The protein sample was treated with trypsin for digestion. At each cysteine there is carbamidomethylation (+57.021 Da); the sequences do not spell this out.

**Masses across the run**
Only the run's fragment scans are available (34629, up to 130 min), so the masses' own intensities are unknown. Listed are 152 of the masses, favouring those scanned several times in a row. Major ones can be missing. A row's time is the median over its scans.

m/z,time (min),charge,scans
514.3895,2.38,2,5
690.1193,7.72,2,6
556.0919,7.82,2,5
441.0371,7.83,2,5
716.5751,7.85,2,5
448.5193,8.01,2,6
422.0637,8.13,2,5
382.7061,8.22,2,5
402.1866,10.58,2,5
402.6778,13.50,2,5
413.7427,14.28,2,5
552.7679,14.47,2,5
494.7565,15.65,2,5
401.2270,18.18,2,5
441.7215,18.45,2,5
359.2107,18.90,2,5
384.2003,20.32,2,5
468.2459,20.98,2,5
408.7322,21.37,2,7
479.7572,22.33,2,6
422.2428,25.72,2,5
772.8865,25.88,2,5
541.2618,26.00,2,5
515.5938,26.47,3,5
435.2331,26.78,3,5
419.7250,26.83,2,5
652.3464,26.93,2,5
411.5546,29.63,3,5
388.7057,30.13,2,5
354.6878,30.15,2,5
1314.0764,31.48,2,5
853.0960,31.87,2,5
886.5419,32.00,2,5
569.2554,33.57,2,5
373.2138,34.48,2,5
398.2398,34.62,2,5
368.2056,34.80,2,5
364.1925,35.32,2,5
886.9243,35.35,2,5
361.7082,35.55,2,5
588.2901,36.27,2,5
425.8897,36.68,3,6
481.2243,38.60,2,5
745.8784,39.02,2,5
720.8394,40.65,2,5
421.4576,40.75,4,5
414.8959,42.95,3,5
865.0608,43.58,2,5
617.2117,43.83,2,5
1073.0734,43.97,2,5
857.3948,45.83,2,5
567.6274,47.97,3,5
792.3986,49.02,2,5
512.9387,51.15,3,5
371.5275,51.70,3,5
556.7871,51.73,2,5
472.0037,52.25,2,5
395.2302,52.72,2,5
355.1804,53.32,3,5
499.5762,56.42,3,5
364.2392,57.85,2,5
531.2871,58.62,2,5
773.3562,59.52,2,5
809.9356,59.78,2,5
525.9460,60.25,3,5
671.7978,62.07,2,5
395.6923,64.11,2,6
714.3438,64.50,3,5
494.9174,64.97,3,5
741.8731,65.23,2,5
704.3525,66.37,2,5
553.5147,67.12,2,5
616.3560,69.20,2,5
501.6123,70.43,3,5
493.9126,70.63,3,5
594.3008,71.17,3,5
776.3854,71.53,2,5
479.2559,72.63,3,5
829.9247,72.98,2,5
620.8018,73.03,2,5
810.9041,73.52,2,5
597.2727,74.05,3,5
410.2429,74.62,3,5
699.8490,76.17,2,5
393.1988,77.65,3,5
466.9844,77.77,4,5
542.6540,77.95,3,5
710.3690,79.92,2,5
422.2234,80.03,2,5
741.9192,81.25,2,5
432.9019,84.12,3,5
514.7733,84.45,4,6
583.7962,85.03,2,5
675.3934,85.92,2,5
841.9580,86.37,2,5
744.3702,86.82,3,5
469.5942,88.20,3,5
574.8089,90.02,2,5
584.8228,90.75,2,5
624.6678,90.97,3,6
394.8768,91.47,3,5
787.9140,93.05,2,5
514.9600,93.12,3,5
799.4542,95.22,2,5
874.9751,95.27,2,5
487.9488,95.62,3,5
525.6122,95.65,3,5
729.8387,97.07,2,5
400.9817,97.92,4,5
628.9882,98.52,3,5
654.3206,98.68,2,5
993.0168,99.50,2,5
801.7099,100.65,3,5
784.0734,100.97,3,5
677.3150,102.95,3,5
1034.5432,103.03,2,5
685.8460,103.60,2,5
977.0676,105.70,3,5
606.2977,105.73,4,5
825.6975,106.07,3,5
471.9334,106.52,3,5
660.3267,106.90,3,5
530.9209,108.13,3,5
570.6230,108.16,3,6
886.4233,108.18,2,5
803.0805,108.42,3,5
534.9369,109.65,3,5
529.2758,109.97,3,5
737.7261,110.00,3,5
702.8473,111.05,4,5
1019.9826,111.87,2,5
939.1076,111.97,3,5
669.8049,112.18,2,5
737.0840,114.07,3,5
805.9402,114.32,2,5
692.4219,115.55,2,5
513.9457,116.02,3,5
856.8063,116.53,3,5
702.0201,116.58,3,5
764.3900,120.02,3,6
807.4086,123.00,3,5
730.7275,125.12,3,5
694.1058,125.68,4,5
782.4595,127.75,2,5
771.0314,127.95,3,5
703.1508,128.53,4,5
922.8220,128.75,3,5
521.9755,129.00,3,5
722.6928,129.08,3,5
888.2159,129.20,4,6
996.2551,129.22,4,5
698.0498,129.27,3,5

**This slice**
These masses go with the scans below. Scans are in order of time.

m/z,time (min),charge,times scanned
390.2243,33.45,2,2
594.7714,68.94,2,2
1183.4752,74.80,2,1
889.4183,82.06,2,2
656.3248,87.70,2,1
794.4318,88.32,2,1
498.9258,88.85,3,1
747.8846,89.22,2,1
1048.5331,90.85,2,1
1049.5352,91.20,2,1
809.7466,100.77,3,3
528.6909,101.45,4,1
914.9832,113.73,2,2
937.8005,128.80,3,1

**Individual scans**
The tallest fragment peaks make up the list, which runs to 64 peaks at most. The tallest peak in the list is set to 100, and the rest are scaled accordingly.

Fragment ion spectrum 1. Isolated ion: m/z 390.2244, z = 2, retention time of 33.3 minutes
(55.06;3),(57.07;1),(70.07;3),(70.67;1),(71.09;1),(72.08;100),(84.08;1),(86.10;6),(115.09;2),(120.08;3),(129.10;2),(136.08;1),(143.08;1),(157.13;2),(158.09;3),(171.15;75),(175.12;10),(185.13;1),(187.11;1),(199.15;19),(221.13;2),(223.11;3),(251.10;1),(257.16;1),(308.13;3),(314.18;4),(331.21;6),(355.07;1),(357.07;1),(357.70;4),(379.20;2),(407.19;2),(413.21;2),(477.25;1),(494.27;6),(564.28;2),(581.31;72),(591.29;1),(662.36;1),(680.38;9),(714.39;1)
Labelled peaks: {"175.12": "y1", "331.21": "y3", "494.27": "y4", "581.31": "y5", "680.38": "y6", "199.15": "b2", "158.09": "y1-17", "257.16": "y2-17", "314.18": "y3-17", "477.25": "y4-17", "564.28": "y5-17", "662.36": "y6-18", "171.15": "a2", "187.11": "internal-VS", "223.11": "internal-SY-28", "251.10": "internal-SY", "308.13": "internal-SYG", "407.19": "internal-VSYG", "72.08": "imm. V", "136.08": "imm. Y"}
Top candidate: VVSYGVR 99%

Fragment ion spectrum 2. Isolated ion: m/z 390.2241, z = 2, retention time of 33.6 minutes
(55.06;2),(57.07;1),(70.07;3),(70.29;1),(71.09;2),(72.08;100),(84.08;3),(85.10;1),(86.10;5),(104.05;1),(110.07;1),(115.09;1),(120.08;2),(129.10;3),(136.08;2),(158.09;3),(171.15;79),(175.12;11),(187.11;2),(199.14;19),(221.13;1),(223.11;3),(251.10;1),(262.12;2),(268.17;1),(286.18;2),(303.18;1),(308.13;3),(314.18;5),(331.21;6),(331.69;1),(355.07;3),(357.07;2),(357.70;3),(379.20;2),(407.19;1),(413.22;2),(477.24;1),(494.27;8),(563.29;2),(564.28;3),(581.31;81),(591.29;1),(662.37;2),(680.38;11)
Same precursor as scan 1 and at about the same time. Recurring here: that scan's b2, y1, y3, y4, y5 and y6.
Labelled peaks: {"175.12": "y1", "331.21": "y3", "494.27": "y4", "581.31": "y5", "680.38": "y6", "199.14": "b2", "286.18": "b3", "158.09": "y1-17", "314.18": "y3-17", "477.24": "y4-17", "563.29": "y5-18", "564.28": "y5-17", "662.37": "y6-18", "331.69": "y6-18^2", "268.17": "b3-18", "171.15": "a2", "187.11": "internal-VS", "223.11": "internal-SY-28", "251.10": "internal-SY", "308.13": "internal-SYG", "407.19": "internal-VSYG", "72.08": "imm. V", "136.08": "imm. Y"}
Top candidate: VVSYGVR 99%

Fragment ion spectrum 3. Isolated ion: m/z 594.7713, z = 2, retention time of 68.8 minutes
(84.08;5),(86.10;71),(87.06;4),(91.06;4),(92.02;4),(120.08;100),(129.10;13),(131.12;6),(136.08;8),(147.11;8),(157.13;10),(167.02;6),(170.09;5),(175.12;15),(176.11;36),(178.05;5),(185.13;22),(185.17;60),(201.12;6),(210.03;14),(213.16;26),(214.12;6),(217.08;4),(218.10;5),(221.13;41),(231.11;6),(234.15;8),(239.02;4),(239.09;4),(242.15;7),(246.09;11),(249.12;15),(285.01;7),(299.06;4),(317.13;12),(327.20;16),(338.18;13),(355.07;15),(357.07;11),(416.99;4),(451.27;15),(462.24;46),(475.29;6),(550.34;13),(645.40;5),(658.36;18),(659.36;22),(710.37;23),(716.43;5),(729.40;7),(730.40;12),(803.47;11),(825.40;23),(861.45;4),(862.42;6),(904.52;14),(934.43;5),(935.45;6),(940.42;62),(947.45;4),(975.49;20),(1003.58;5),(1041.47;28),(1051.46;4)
Labelled peaks: {"175.12": "y1", "338.18": "y2", "451.27": "y3", "550.34": "y4", "710.37": "y5", "825.40": "y6", "940.42": "y7", "1041.47": "y8", "249.12": "b2", "231.11": "b2-18", "221.13": "a2", "185.17": "internal-VI-28", "213.16": "internal-VI", "217.08": "internal-TD", "86.10": "imm. L/I", "120.08": "imm. F", "136.08": "imm. Y"}
Top candidate: FTDDCVIYR 99%

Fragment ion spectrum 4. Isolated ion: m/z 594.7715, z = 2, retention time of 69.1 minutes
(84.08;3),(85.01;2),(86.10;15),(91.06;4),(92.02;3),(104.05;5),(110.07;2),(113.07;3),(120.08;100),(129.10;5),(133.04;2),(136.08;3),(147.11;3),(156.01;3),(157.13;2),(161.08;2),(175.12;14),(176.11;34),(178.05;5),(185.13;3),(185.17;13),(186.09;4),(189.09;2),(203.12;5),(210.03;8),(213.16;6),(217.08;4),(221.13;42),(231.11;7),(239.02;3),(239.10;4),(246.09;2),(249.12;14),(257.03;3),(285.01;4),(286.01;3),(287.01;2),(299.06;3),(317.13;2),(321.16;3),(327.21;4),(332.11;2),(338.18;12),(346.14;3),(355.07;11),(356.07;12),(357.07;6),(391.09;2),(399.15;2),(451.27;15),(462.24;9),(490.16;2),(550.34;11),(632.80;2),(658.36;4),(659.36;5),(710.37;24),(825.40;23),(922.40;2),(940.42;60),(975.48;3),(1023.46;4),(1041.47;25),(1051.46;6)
Same precursor as scan 3 and at about the same time. Recurring here: that scan's y1, y2, y3, y4, y5, y6, y7 and y8.
Labelled peaks: {"175.12": "y1", "338.18": "y2", "451.27": "y3", "550.34": "y4", "710.37": "y5", "825.40": "y6", "940.42": "y7", "1041.47": "y8", "249.12": "b2", "321.16": "y2-17", "1023.46": "y8-18", "231.11": "b2-18", "346.14": "b3-18", "221.13": "a2", "185.17": "internal-VI-28", "189.09": "internal-TD-28", "213.16": "internal-VI", "217.08": "internal-TD", "332.11": "internal-TDD", "391.09": "internal-DDC", "490.16": "internal-DDCV", "86.10": "imm. L/I", "120.08": "imm. F", "133.04": "imm. C(cam)", "136.08": "imm. Y"}
Top candidate: FTDDCVIYR 99%

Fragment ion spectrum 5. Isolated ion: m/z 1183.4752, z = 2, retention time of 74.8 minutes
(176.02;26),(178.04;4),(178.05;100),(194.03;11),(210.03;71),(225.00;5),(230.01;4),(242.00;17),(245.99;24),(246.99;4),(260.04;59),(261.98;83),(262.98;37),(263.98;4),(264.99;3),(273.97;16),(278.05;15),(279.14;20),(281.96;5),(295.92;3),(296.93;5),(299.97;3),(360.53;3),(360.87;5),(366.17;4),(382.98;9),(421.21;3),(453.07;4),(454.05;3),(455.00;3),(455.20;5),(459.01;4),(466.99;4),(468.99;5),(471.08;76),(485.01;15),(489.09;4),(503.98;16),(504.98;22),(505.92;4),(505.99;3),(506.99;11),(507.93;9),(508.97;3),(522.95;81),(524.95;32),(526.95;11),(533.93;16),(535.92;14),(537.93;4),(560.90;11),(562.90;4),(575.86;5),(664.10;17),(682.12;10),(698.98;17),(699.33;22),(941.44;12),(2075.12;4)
Labelled peaks: nothing assigned
Top candidate: no reliable match

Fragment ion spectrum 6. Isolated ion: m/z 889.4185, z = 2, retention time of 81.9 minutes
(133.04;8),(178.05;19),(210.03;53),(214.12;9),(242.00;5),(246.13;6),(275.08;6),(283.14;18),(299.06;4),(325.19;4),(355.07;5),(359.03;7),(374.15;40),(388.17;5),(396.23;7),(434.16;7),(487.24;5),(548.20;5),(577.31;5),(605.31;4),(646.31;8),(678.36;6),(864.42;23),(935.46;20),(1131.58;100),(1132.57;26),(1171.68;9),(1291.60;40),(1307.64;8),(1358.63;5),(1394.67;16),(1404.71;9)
Labelled peaks: {"577.31": "y5", "678.36": "y6", "864.42": "y8", "935.46": "y9", "1131.58": "y11", "1291.60": "y12", "646.31": "y12^2", "1404.71": "y13", "214.12": "b2", "374.15": "b3", "487.24": "b4", "275.08": "internal-NC", "325.19": "internal-PVAG", "388.17": "internal-NCL", "434.16": "internal-CLC", "548.20": "internal-NCLC", "133.04": "imm. C(cam)"}
Top candidate: VNCLCPVAGETGMLEK 99%

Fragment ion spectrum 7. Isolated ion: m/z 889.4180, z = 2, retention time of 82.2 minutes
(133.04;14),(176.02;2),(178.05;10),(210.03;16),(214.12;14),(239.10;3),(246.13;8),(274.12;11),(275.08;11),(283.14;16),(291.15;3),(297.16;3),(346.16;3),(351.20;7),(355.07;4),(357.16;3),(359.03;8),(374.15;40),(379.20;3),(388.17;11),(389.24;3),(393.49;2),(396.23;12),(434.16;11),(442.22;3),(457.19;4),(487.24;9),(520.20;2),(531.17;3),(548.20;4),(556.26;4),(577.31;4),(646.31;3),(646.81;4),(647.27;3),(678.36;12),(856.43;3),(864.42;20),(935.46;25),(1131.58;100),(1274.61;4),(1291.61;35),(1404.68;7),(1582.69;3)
Same precursor as scan 6 and at about the same time. Recurring here: scan 6's y5, y6, y8, y9, y11, y12, y12^2 and y13.
Labelled peaks: {"389.24": "y3", "577.31": "y5", "678.36": "y6", "864.42": "y8", "935.46": "y9", "1131.58": "y11", "1291.61": "y12", "646.31": "y12^2", "1404.68": "y13", "214.12": "b2", "374.15": "b3", "487.24": "b4", "647.27": "b5", "346.16": "a3", "246.13": "internal-CL-28", "274.12": "internal-CL", "275.08": "internal-NC", "357.16": "internal-CPV", "388.17": "internal-NCL", "434.16": "internal-CLC", "548.20": "internal-NCLC", "133.04": "imm. C(cam)", "646.81": "y12^2 iso1"}
Top candidate: VNCLCPVAGETGMLEK 99%

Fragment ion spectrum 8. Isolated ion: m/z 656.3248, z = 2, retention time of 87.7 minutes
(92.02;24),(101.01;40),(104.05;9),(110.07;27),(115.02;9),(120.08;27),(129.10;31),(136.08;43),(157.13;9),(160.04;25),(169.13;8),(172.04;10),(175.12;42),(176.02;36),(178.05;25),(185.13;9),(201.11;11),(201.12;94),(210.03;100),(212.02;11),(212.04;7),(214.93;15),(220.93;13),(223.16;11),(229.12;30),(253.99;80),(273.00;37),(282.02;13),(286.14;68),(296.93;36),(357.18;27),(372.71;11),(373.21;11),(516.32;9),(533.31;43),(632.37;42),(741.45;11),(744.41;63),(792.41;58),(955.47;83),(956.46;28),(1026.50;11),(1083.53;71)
Labelled peaks: {"175.12": "y1", "533.31": "y5", "632.37": "y6", "792.41": "y7", "955.47": "y8", "1026.50": "y9", "1083.53": "y10", "229.12": "b2", "286.14": "b3", "357.18": "b4", "201.12": "a2", "136.08": "imm. Y"}
Top candidate: DIGAYCVSLSAR 99%

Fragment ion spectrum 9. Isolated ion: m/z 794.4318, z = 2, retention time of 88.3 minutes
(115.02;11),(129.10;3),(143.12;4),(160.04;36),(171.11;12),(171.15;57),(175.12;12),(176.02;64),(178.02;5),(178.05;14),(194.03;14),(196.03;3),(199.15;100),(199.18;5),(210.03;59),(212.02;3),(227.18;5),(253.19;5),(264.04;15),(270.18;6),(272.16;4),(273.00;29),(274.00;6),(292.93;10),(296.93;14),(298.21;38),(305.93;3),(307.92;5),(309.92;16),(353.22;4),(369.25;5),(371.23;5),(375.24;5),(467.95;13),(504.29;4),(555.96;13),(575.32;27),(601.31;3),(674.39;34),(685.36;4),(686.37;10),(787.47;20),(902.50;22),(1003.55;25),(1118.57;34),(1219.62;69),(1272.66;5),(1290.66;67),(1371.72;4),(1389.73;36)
Labelled peaks: {"175.12": "y1", "375.24": "y3", "504.29": "y4", "575.32": "y5", "674.39": "y6", "787.47": "y7", "902.50": "y8", "1003.55": "y9", "1118.57": "y10", "1219.62": "y11", "1290.66": "y12", "1389.73": "y13", "199.15": "b2", "298.21": "b3", "369.25": "b4", "686.37": "b7", "601.31": "y11-18^2", "1272.66": "y12-18", "1371.72": "y13-18", "171.15": "a2", "143.12": "internal-VA-28", "171.11": "internal-VA", "270.18": "internal-VVA", "272.16": "internal-VAT", "371.23": "internal-VVAT"}
Top candidate: VVVATDTDIVAETVR 99%

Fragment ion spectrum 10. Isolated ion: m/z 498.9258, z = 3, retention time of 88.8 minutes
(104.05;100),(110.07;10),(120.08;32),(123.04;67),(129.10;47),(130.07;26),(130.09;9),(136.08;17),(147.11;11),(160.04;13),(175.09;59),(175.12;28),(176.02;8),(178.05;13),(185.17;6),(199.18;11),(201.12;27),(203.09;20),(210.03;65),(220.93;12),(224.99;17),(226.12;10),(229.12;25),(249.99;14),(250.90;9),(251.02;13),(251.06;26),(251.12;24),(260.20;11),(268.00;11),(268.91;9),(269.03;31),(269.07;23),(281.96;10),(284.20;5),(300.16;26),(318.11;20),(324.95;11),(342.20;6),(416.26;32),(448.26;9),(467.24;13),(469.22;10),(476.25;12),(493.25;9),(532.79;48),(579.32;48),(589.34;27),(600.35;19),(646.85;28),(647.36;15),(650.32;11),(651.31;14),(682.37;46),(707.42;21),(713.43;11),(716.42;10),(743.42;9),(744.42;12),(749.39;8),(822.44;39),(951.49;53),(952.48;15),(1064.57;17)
Labelled peaks: {"175.12": "y1", "416.26": "y4", "579.32": "y5", "707.42": "y6", "822.44": "y7", "951.49": "y8", "476.25": "y8^2", "1064.57": "y9", "532.79": "y9^2", "589.34": "y10^2", "646.85": "y11^2", "682.37": "y12^2", "203.09": "b2", "318.11": "b3", "467.24": "y8-18^2", "175.09": "a2", "493.25": "p-17^3", "201.12": "internal-DL-28", "229.12": "internal-DL", "300.16": "internal-ADL", "342.20": "internal-DLL", "104.05": "imm. M", "136.08": "imm. Y"}
Top candidate: MADLLEDKYGIAR 99%

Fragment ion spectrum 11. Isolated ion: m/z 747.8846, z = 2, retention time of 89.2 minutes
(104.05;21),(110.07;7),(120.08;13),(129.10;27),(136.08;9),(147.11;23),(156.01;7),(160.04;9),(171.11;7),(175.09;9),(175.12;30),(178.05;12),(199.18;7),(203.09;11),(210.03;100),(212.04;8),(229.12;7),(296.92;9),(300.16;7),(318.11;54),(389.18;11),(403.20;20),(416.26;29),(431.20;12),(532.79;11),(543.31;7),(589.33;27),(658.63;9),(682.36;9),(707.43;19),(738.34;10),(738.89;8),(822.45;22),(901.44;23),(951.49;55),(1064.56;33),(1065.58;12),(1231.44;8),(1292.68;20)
The same neutral mass as scan 10, at another charge and at about the same time. Shared peaks include that scan's y4, y6, y7, y8, y9, y9^2, y10^2 and y12^2.
Labelled peaks: {"175.12": "y1", "416.26": "y4", "707.43": "y6", "822.45": "y7", "951.49": "y8", "1064.56": "y9", "532.79": "y9^2", "589.33": "y10^2", "1292.68": "y11", "682.36": "y12^2", "203.09": "b2", "318.11": "b3", "431.20": "b4", "175.09": "a2", "403.20": "a4", "738.89": "p-18^2", "171.11": "internal-GI", "229.12": "internal-DL", "300.16": "internal-ADL", "104.05": "imm. M", "136.08": "imm. Y"}
Top candidate: MADLLEDKYGIAR 99%

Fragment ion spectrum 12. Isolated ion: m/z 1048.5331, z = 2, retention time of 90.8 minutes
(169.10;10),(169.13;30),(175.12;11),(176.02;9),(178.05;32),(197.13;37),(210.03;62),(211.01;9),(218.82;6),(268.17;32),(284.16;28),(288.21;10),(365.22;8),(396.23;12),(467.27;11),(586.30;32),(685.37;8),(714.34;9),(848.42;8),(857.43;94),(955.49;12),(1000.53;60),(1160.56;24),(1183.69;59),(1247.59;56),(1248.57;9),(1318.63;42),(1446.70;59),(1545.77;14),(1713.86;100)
Labelled peaks: {"175.12": "y1", "586.30": "y6", "685.37": "y7", "1000.53": "y10", "1160.56": "y11", "1247.59": "y12", "1318.63": "y13", "1446.70": "y14", "1545.77": "y15", "1713.86": "y17", "857.43": "y17^2", "955.49": "y19^2", "284.16": "b3", "848.42": "y17-18^2", "169.10": "b2-18", "365.22": "b4-18", "169.13": "internal-VP-28", "197.13": "internal-VP", "268.17": "internal-VPA", "396.23": "internal-PAVQ", "467.27": "internal-PAVQA"}
Top candidate: SVPVPAVQASCPAFVGPAADR 99%

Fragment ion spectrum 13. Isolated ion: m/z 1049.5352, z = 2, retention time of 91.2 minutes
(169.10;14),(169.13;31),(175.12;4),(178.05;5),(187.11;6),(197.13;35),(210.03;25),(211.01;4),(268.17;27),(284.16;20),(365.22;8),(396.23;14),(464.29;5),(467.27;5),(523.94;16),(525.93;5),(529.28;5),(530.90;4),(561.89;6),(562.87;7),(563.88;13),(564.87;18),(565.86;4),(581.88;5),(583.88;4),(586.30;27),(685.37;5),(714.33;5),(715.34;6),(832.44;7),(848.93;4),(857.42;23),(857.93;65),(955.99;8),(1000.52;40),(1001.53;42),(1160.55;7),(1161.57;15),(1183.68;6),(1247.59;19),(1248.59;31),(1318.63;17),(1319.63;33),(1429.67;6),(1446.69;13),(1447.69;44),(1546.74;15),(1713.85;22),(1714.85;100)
Labelled peaks: {"175.12": "y1", "529.28": "y5", "586.30": "y6", "685.37": "y7", "832.44": "y8", "1000.52": "y10", "1160.55": "y11", "1247.59": "y12", "1318.63": "y13", "1446.69": "y14", "1713.85": "y17", "857.42": "y17^2", "187.11": "b2", "284.16": "b3", "1429.67": "y14-17", "715.34": "y14-17^2", "169.10": "b2-18", "365.22": "b4-18", "268.17": "internal-VPA", "396.23": "internal-PAVQ", "464.29": "internal-PVPAV", "467.27": "internal-PAVQA", "857.93": "y17^2 iso1", "1001.53": "y10 iso1", "1248.59": "y12 iso1", "1319.63": "y13 iso1", "1447.69": "y14 iso1", "1714.85": "y17 iso1"}
Top candidate: SVPVPAVQASCPAFVGPAADR isolated at M+2 65%; SVPVPAVQ[Deamidated]ASCPAFVGPAADR isolated at M+1 30%

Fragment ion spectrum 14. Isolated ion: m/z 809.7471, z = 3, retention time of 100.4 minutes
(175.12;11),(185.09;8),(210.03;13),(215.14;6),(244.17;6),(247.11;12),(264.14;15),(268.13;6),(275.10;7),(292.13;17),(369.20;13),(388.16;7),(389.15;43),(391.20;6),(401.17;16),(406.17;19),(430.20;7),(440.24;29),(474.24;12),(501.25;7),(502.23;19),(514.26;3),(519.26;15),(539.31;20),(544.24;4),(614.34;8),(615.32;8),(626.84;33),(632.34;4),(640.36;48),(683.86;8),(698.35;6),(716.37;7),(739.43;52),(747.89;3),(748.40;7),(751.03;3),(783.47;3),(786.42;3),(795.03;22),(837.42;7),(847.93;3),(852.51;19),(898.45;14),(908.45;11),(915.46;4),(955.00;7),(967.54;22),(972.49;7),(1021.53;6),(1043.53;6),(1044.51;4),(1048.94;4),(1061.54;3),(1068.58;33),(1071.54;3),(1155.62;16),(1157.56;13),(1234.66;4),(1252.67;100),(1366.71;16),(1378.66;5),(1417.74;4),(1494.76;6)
Labelled peaks: {"175.12": "y1", "369.20": "y3", "440.24": "y4", "539.31": "y5", "640.36": "y6", "739.43": "y7", "852.51": "y8", "967.54": "y9", "1068.58": "y10", "1155.62": "y11", "1252.67": "y12", "626.84": "y12^2", "1366.71": "y13", "683.86": "y13^2", "1494.76": "y15", "747.89": "y15^2", "847.93": "y17^2", "898.45": "y18^2", "955.00": "y19^2", "292.13": "b2", "406.17": "b3", "519.26": "b4", "632.34": "b5", "1061.54": "b10", "1234.66": "y12-18", "275.10": "b2-17", "388.16": "b3-18", "389.15": "b3-17", "501.25": "b4-18", "502.23": "b4-17", "614.34": "b5-18", "615.32": "b5-17", "716.37": "b6-17", "786.42": "b7-18", "915.46": "b8-18", "972.49": "b9-18", "1043.53": "b10-18", "1044.51": "b10-17", "1157.56": "b11-18", "264.14": "a2", "185.09": "internal-PS", "215.14": "internal-LT", "391.20": "internal-YNL", "401.17": "internal-PSTD", "514.26": "internal-PSTDI"}
Top candidate: QYNLLTAEGANPSTDIVTVAGHR 99%

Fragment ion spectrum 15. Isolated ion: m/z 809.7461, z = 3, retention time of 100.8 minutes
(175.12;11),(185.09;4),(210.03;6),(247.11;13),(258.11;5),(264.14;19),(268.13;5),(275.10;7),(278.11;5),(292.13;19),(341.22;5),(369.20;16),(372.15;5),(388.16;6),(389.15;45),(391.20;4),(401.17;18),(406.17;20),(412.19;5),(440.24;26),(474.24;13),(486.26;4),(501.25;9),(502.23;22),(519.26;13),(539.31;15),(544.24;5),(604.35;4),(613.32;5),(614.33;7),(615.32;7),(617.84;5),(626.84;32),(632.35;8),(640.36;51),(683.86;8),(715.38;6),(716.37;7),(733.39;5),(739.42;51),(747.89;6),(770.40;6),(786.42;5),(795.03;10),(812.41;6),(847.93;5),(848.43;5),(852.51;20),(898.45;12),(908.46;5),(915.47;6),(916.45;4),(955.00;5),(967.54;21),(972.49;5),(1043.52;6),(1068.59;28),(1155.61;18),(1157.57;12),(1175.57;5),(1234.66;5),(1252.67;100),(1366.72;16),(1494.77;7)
Same precursor as scan 14 and at about the same time. Recurring here: that scan's y12^2, y13, y13^2, y15, y15^2, y17^2, y18^2 and y19^2.
Labelled peaks: {"175.12": "y1", "369.20": "y3", "440.24": "y4", "539.31": "y5", "640.36": "y6", "739.42": "y7", "852.51": "y8", "967.54": "y9", "1068.59": "y10", "1155.61": "y11", "1252.67": "y12", "626.84": "y12^2", "1366.72": "y13", "683.86": "y13^2", "1494.77": "y15", "747.89": "y15^2", "812.41": "y16^2", "847.93": "y17^2", "898.45": "y18^2", "955.00": "y19^2", "292.13": "b2", "406.17": "b3", "519.26": "b4", "632.35": "b5", "733.39": "b6", "1175.57": "b11", "1234.66": "y12-18", "617.84": "y12-18^2", "275.10": "b2-17", "388.16": "b3-18", "389.15": "b3-17", "501.25": "b4-18", "502.23": "b4-17", "614.33": "b5-18", "615.32": "b5-17", "715.38": "b6-18", "716.37": "b6-17", "786.42": "b7-18", "915.47": "b8-18", "916.45": "b8-17", "972.49": "b9-18", "1043.52": "b10-18", "1157.57": "b11-18", "264.14": "a2", "604.35": "a5", "185.09": "internal-PS", "258.11": "internal-AEG", "278.11": "internal-YN", "341.22": "internal-NLL", "372.15": "internal-EGAN", "391.20": "internal-YNL", "401.17": "internal-PSTD", "613.32": "internal-PSTDIV", "848.43": "y17^2 iso1"}
Top candidate: QYNLLTAEGANPSTDIVTVAGHR 99%

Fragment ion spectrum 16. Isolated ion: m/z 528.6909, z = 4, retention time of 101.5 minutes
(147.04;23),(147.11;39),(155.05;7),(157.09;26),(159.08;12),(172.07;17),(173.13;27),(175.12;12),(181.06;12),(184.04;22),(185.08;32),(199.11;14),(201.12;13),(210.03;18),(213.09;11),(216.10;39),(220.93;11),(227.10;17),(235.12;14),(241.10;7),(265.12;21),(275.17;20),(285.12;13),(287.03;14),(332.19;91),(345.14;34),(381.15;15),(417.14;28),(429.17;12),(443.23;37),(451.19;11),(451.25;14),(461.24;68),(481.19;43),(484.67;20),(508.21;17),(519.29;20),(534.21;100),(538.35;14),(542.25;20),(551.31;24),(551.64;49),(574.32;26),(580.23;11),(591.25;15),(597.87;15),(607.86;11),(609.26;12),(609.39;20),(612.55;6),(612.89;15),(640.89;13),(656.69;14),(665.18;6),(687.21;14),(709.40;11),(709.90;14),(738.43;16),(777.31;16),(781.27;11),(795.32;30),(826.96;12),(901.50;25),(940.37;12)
Labelled peaks: nothing assigned
Top candidate: unassigned

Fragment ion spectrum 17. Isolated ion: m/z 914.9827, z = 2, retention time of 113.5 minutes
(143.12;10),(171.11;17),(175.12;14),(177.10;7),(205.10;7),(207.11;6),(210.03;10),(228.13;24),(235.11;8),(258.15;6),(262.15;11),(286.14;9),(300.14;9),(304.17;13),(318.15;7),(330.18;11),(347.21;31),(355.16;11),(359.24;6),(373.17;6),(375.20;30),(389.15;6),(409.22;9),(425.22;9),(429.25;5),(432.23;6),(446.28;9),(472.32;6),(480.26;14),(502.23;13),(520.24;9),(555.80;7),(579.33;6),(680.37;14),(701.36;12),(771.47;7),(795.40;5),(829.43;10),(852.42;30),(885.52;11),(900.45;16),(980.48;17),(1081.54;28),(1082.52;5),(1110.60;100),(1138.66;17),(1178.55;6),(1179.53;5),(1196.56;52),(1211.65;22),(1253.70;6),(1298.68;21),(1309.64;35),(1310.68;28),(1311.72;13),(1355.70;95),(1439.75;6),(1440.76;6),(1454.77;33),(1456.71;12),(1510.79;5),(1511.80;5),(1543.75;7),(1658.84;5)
Labelled peaks: {"175.12": "y1", "262.15": "y2", "425.22": "y3", "701.36": "y5", "829.43": "y6", "900.45": "y7", "1110.60": "y9", "555.80": "y9^2", "1211.65": "y10", "1298.68": "y11", "1355.70": "y12", "1454.77": "y13", "1658.84": "y15", "171.11": "b2", "228.13": "b3", "375.20": "b4", "143.12": "a2", "347.21": "a4", "177.10": "internal-GF-28", "205.10": "internal-GF", "286.14": "internal-STP", "304.17": "internal-VGF"}
Top candidate: AVGFVGSTPIAQYIYSR 99%

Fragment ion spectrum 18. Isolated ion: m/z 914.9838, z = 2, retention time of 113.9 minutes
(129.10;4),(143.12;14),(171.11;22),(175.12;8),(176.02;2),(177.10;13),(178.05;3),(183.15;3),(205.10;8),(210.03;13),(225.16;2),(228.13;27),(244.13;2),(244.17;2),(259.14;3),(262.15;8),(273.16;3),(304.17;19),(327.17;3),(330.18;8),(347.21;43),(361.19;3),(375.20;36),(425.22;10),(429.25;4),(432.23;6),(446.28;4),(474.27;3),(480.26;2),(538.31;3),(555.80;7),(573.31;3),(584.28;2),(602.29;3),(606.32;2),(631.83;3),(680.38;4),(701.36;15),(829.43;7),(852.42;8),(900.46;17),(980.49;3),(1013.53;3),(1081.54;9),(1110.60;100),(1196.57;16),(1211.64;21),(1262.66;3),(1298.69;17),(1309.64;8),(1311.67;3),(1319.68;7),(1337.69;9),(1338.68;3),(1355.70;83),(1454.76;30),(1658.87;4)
Same precursor as scan 17 and at about the same time. Shared peaks include that scan's y7, y9, y9^2, y10, y11, y12, y13 and y15.
Labelled peaks: {"175.12": "y1", "262.15": "y2", "425.22": "y3", "538.31": "y4", "701.36": "y5", "829.43": "y6", "900.46": "y7", "1013.53": "y8", "1110.60": "y9", "555.80": "y9^2", "1211.64": "y10", "606.32": "y10^2", "1298.69": "y11", "1355.70": "y12", "1454.76": "y13", "1658.87": "y15", "171.11": "b2", "228.13": "b3", "375.20": "b4", "474.27": "b5", "1337.69": "y12-18", "1338.68": "y12-17", "143.12": "a2", "347.21": "a4", "446.28": "a5", "177.10": "internal-GF-28", "205.10": "internal-GF", "244.13": "internal-VGS", "304.17": "internal-VGF", "361.19": "internal-GFVG", "573.31": "internal-PIAQY"}
Top candidate: AVGFVGSTPIAQYIYSR 99%

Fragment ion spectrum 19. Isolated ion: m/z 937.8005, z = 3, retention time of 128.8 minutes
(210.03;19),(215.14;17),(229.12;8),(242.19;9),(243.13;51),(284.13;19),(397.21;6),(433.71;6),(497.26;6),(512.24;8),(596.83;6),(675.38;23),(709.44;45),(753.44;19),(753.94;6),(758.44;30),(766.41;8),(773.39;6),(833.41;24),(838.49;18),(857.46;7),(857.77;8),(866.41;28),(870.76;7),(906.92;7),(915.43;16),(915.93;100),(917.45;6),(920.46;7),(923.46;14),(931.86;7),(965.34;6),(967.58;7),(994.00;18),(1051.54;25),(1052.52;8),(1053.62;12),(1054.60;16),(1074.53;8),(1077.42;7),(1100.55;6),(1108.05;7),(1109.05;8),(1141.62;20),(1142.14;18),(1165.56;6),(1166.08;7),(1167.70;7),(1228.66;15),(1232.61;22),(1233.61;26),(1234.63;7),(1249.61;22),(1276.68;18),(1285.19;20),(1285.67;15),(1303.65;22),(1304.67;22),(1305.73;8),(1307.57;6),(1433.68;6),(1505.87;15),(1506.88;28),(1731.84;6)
Labelled peaks: {"1074.53": "y9", "1303.65": "y11", "773.39": "y13^2", "1731.84": "y15", "866.41": "y15^2", "994.00": "y18^2", "1108.05": "y20^2", "1165.56": "y21^2", "1249.61": "y23^2", "833.41": "y23^3", "243.13": "b2", "215.14": "a2"}
Top candidate: LEAPADLDAALDALETQWNLGEGDRK 90%

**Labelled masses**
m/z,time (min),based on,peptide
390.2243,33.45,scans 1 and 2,VVSYGVR
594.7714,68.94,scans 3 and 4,FTDDCVIYR
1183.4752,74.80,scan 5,unlabelled
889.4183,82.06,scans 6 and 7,VNCLCPVAGETGMLEK
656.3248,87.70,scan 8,DIGAYCVSLSAR
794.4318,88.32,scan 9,VVVATDTDIVAETVR
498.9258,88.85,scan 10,MADLLEDKYGIAR
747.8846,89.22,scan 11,MADLLEDKYGIAR
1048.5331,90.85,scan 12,SVPVPAVQASCPAFVGPAADR
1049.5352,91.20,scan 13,SVPVPAVQASCPAFVGPAADR isolated at M+2 (uncertain)
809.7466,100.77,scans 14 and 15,QYNLLTAEGANPSTDIVTVAGHR
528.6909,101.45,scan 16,unlabelled
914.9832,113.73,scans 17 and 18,AVGFVGSTPIAQYIYSR
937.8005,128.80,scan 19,LEAPADLDAALDALETQWNLGEGDRK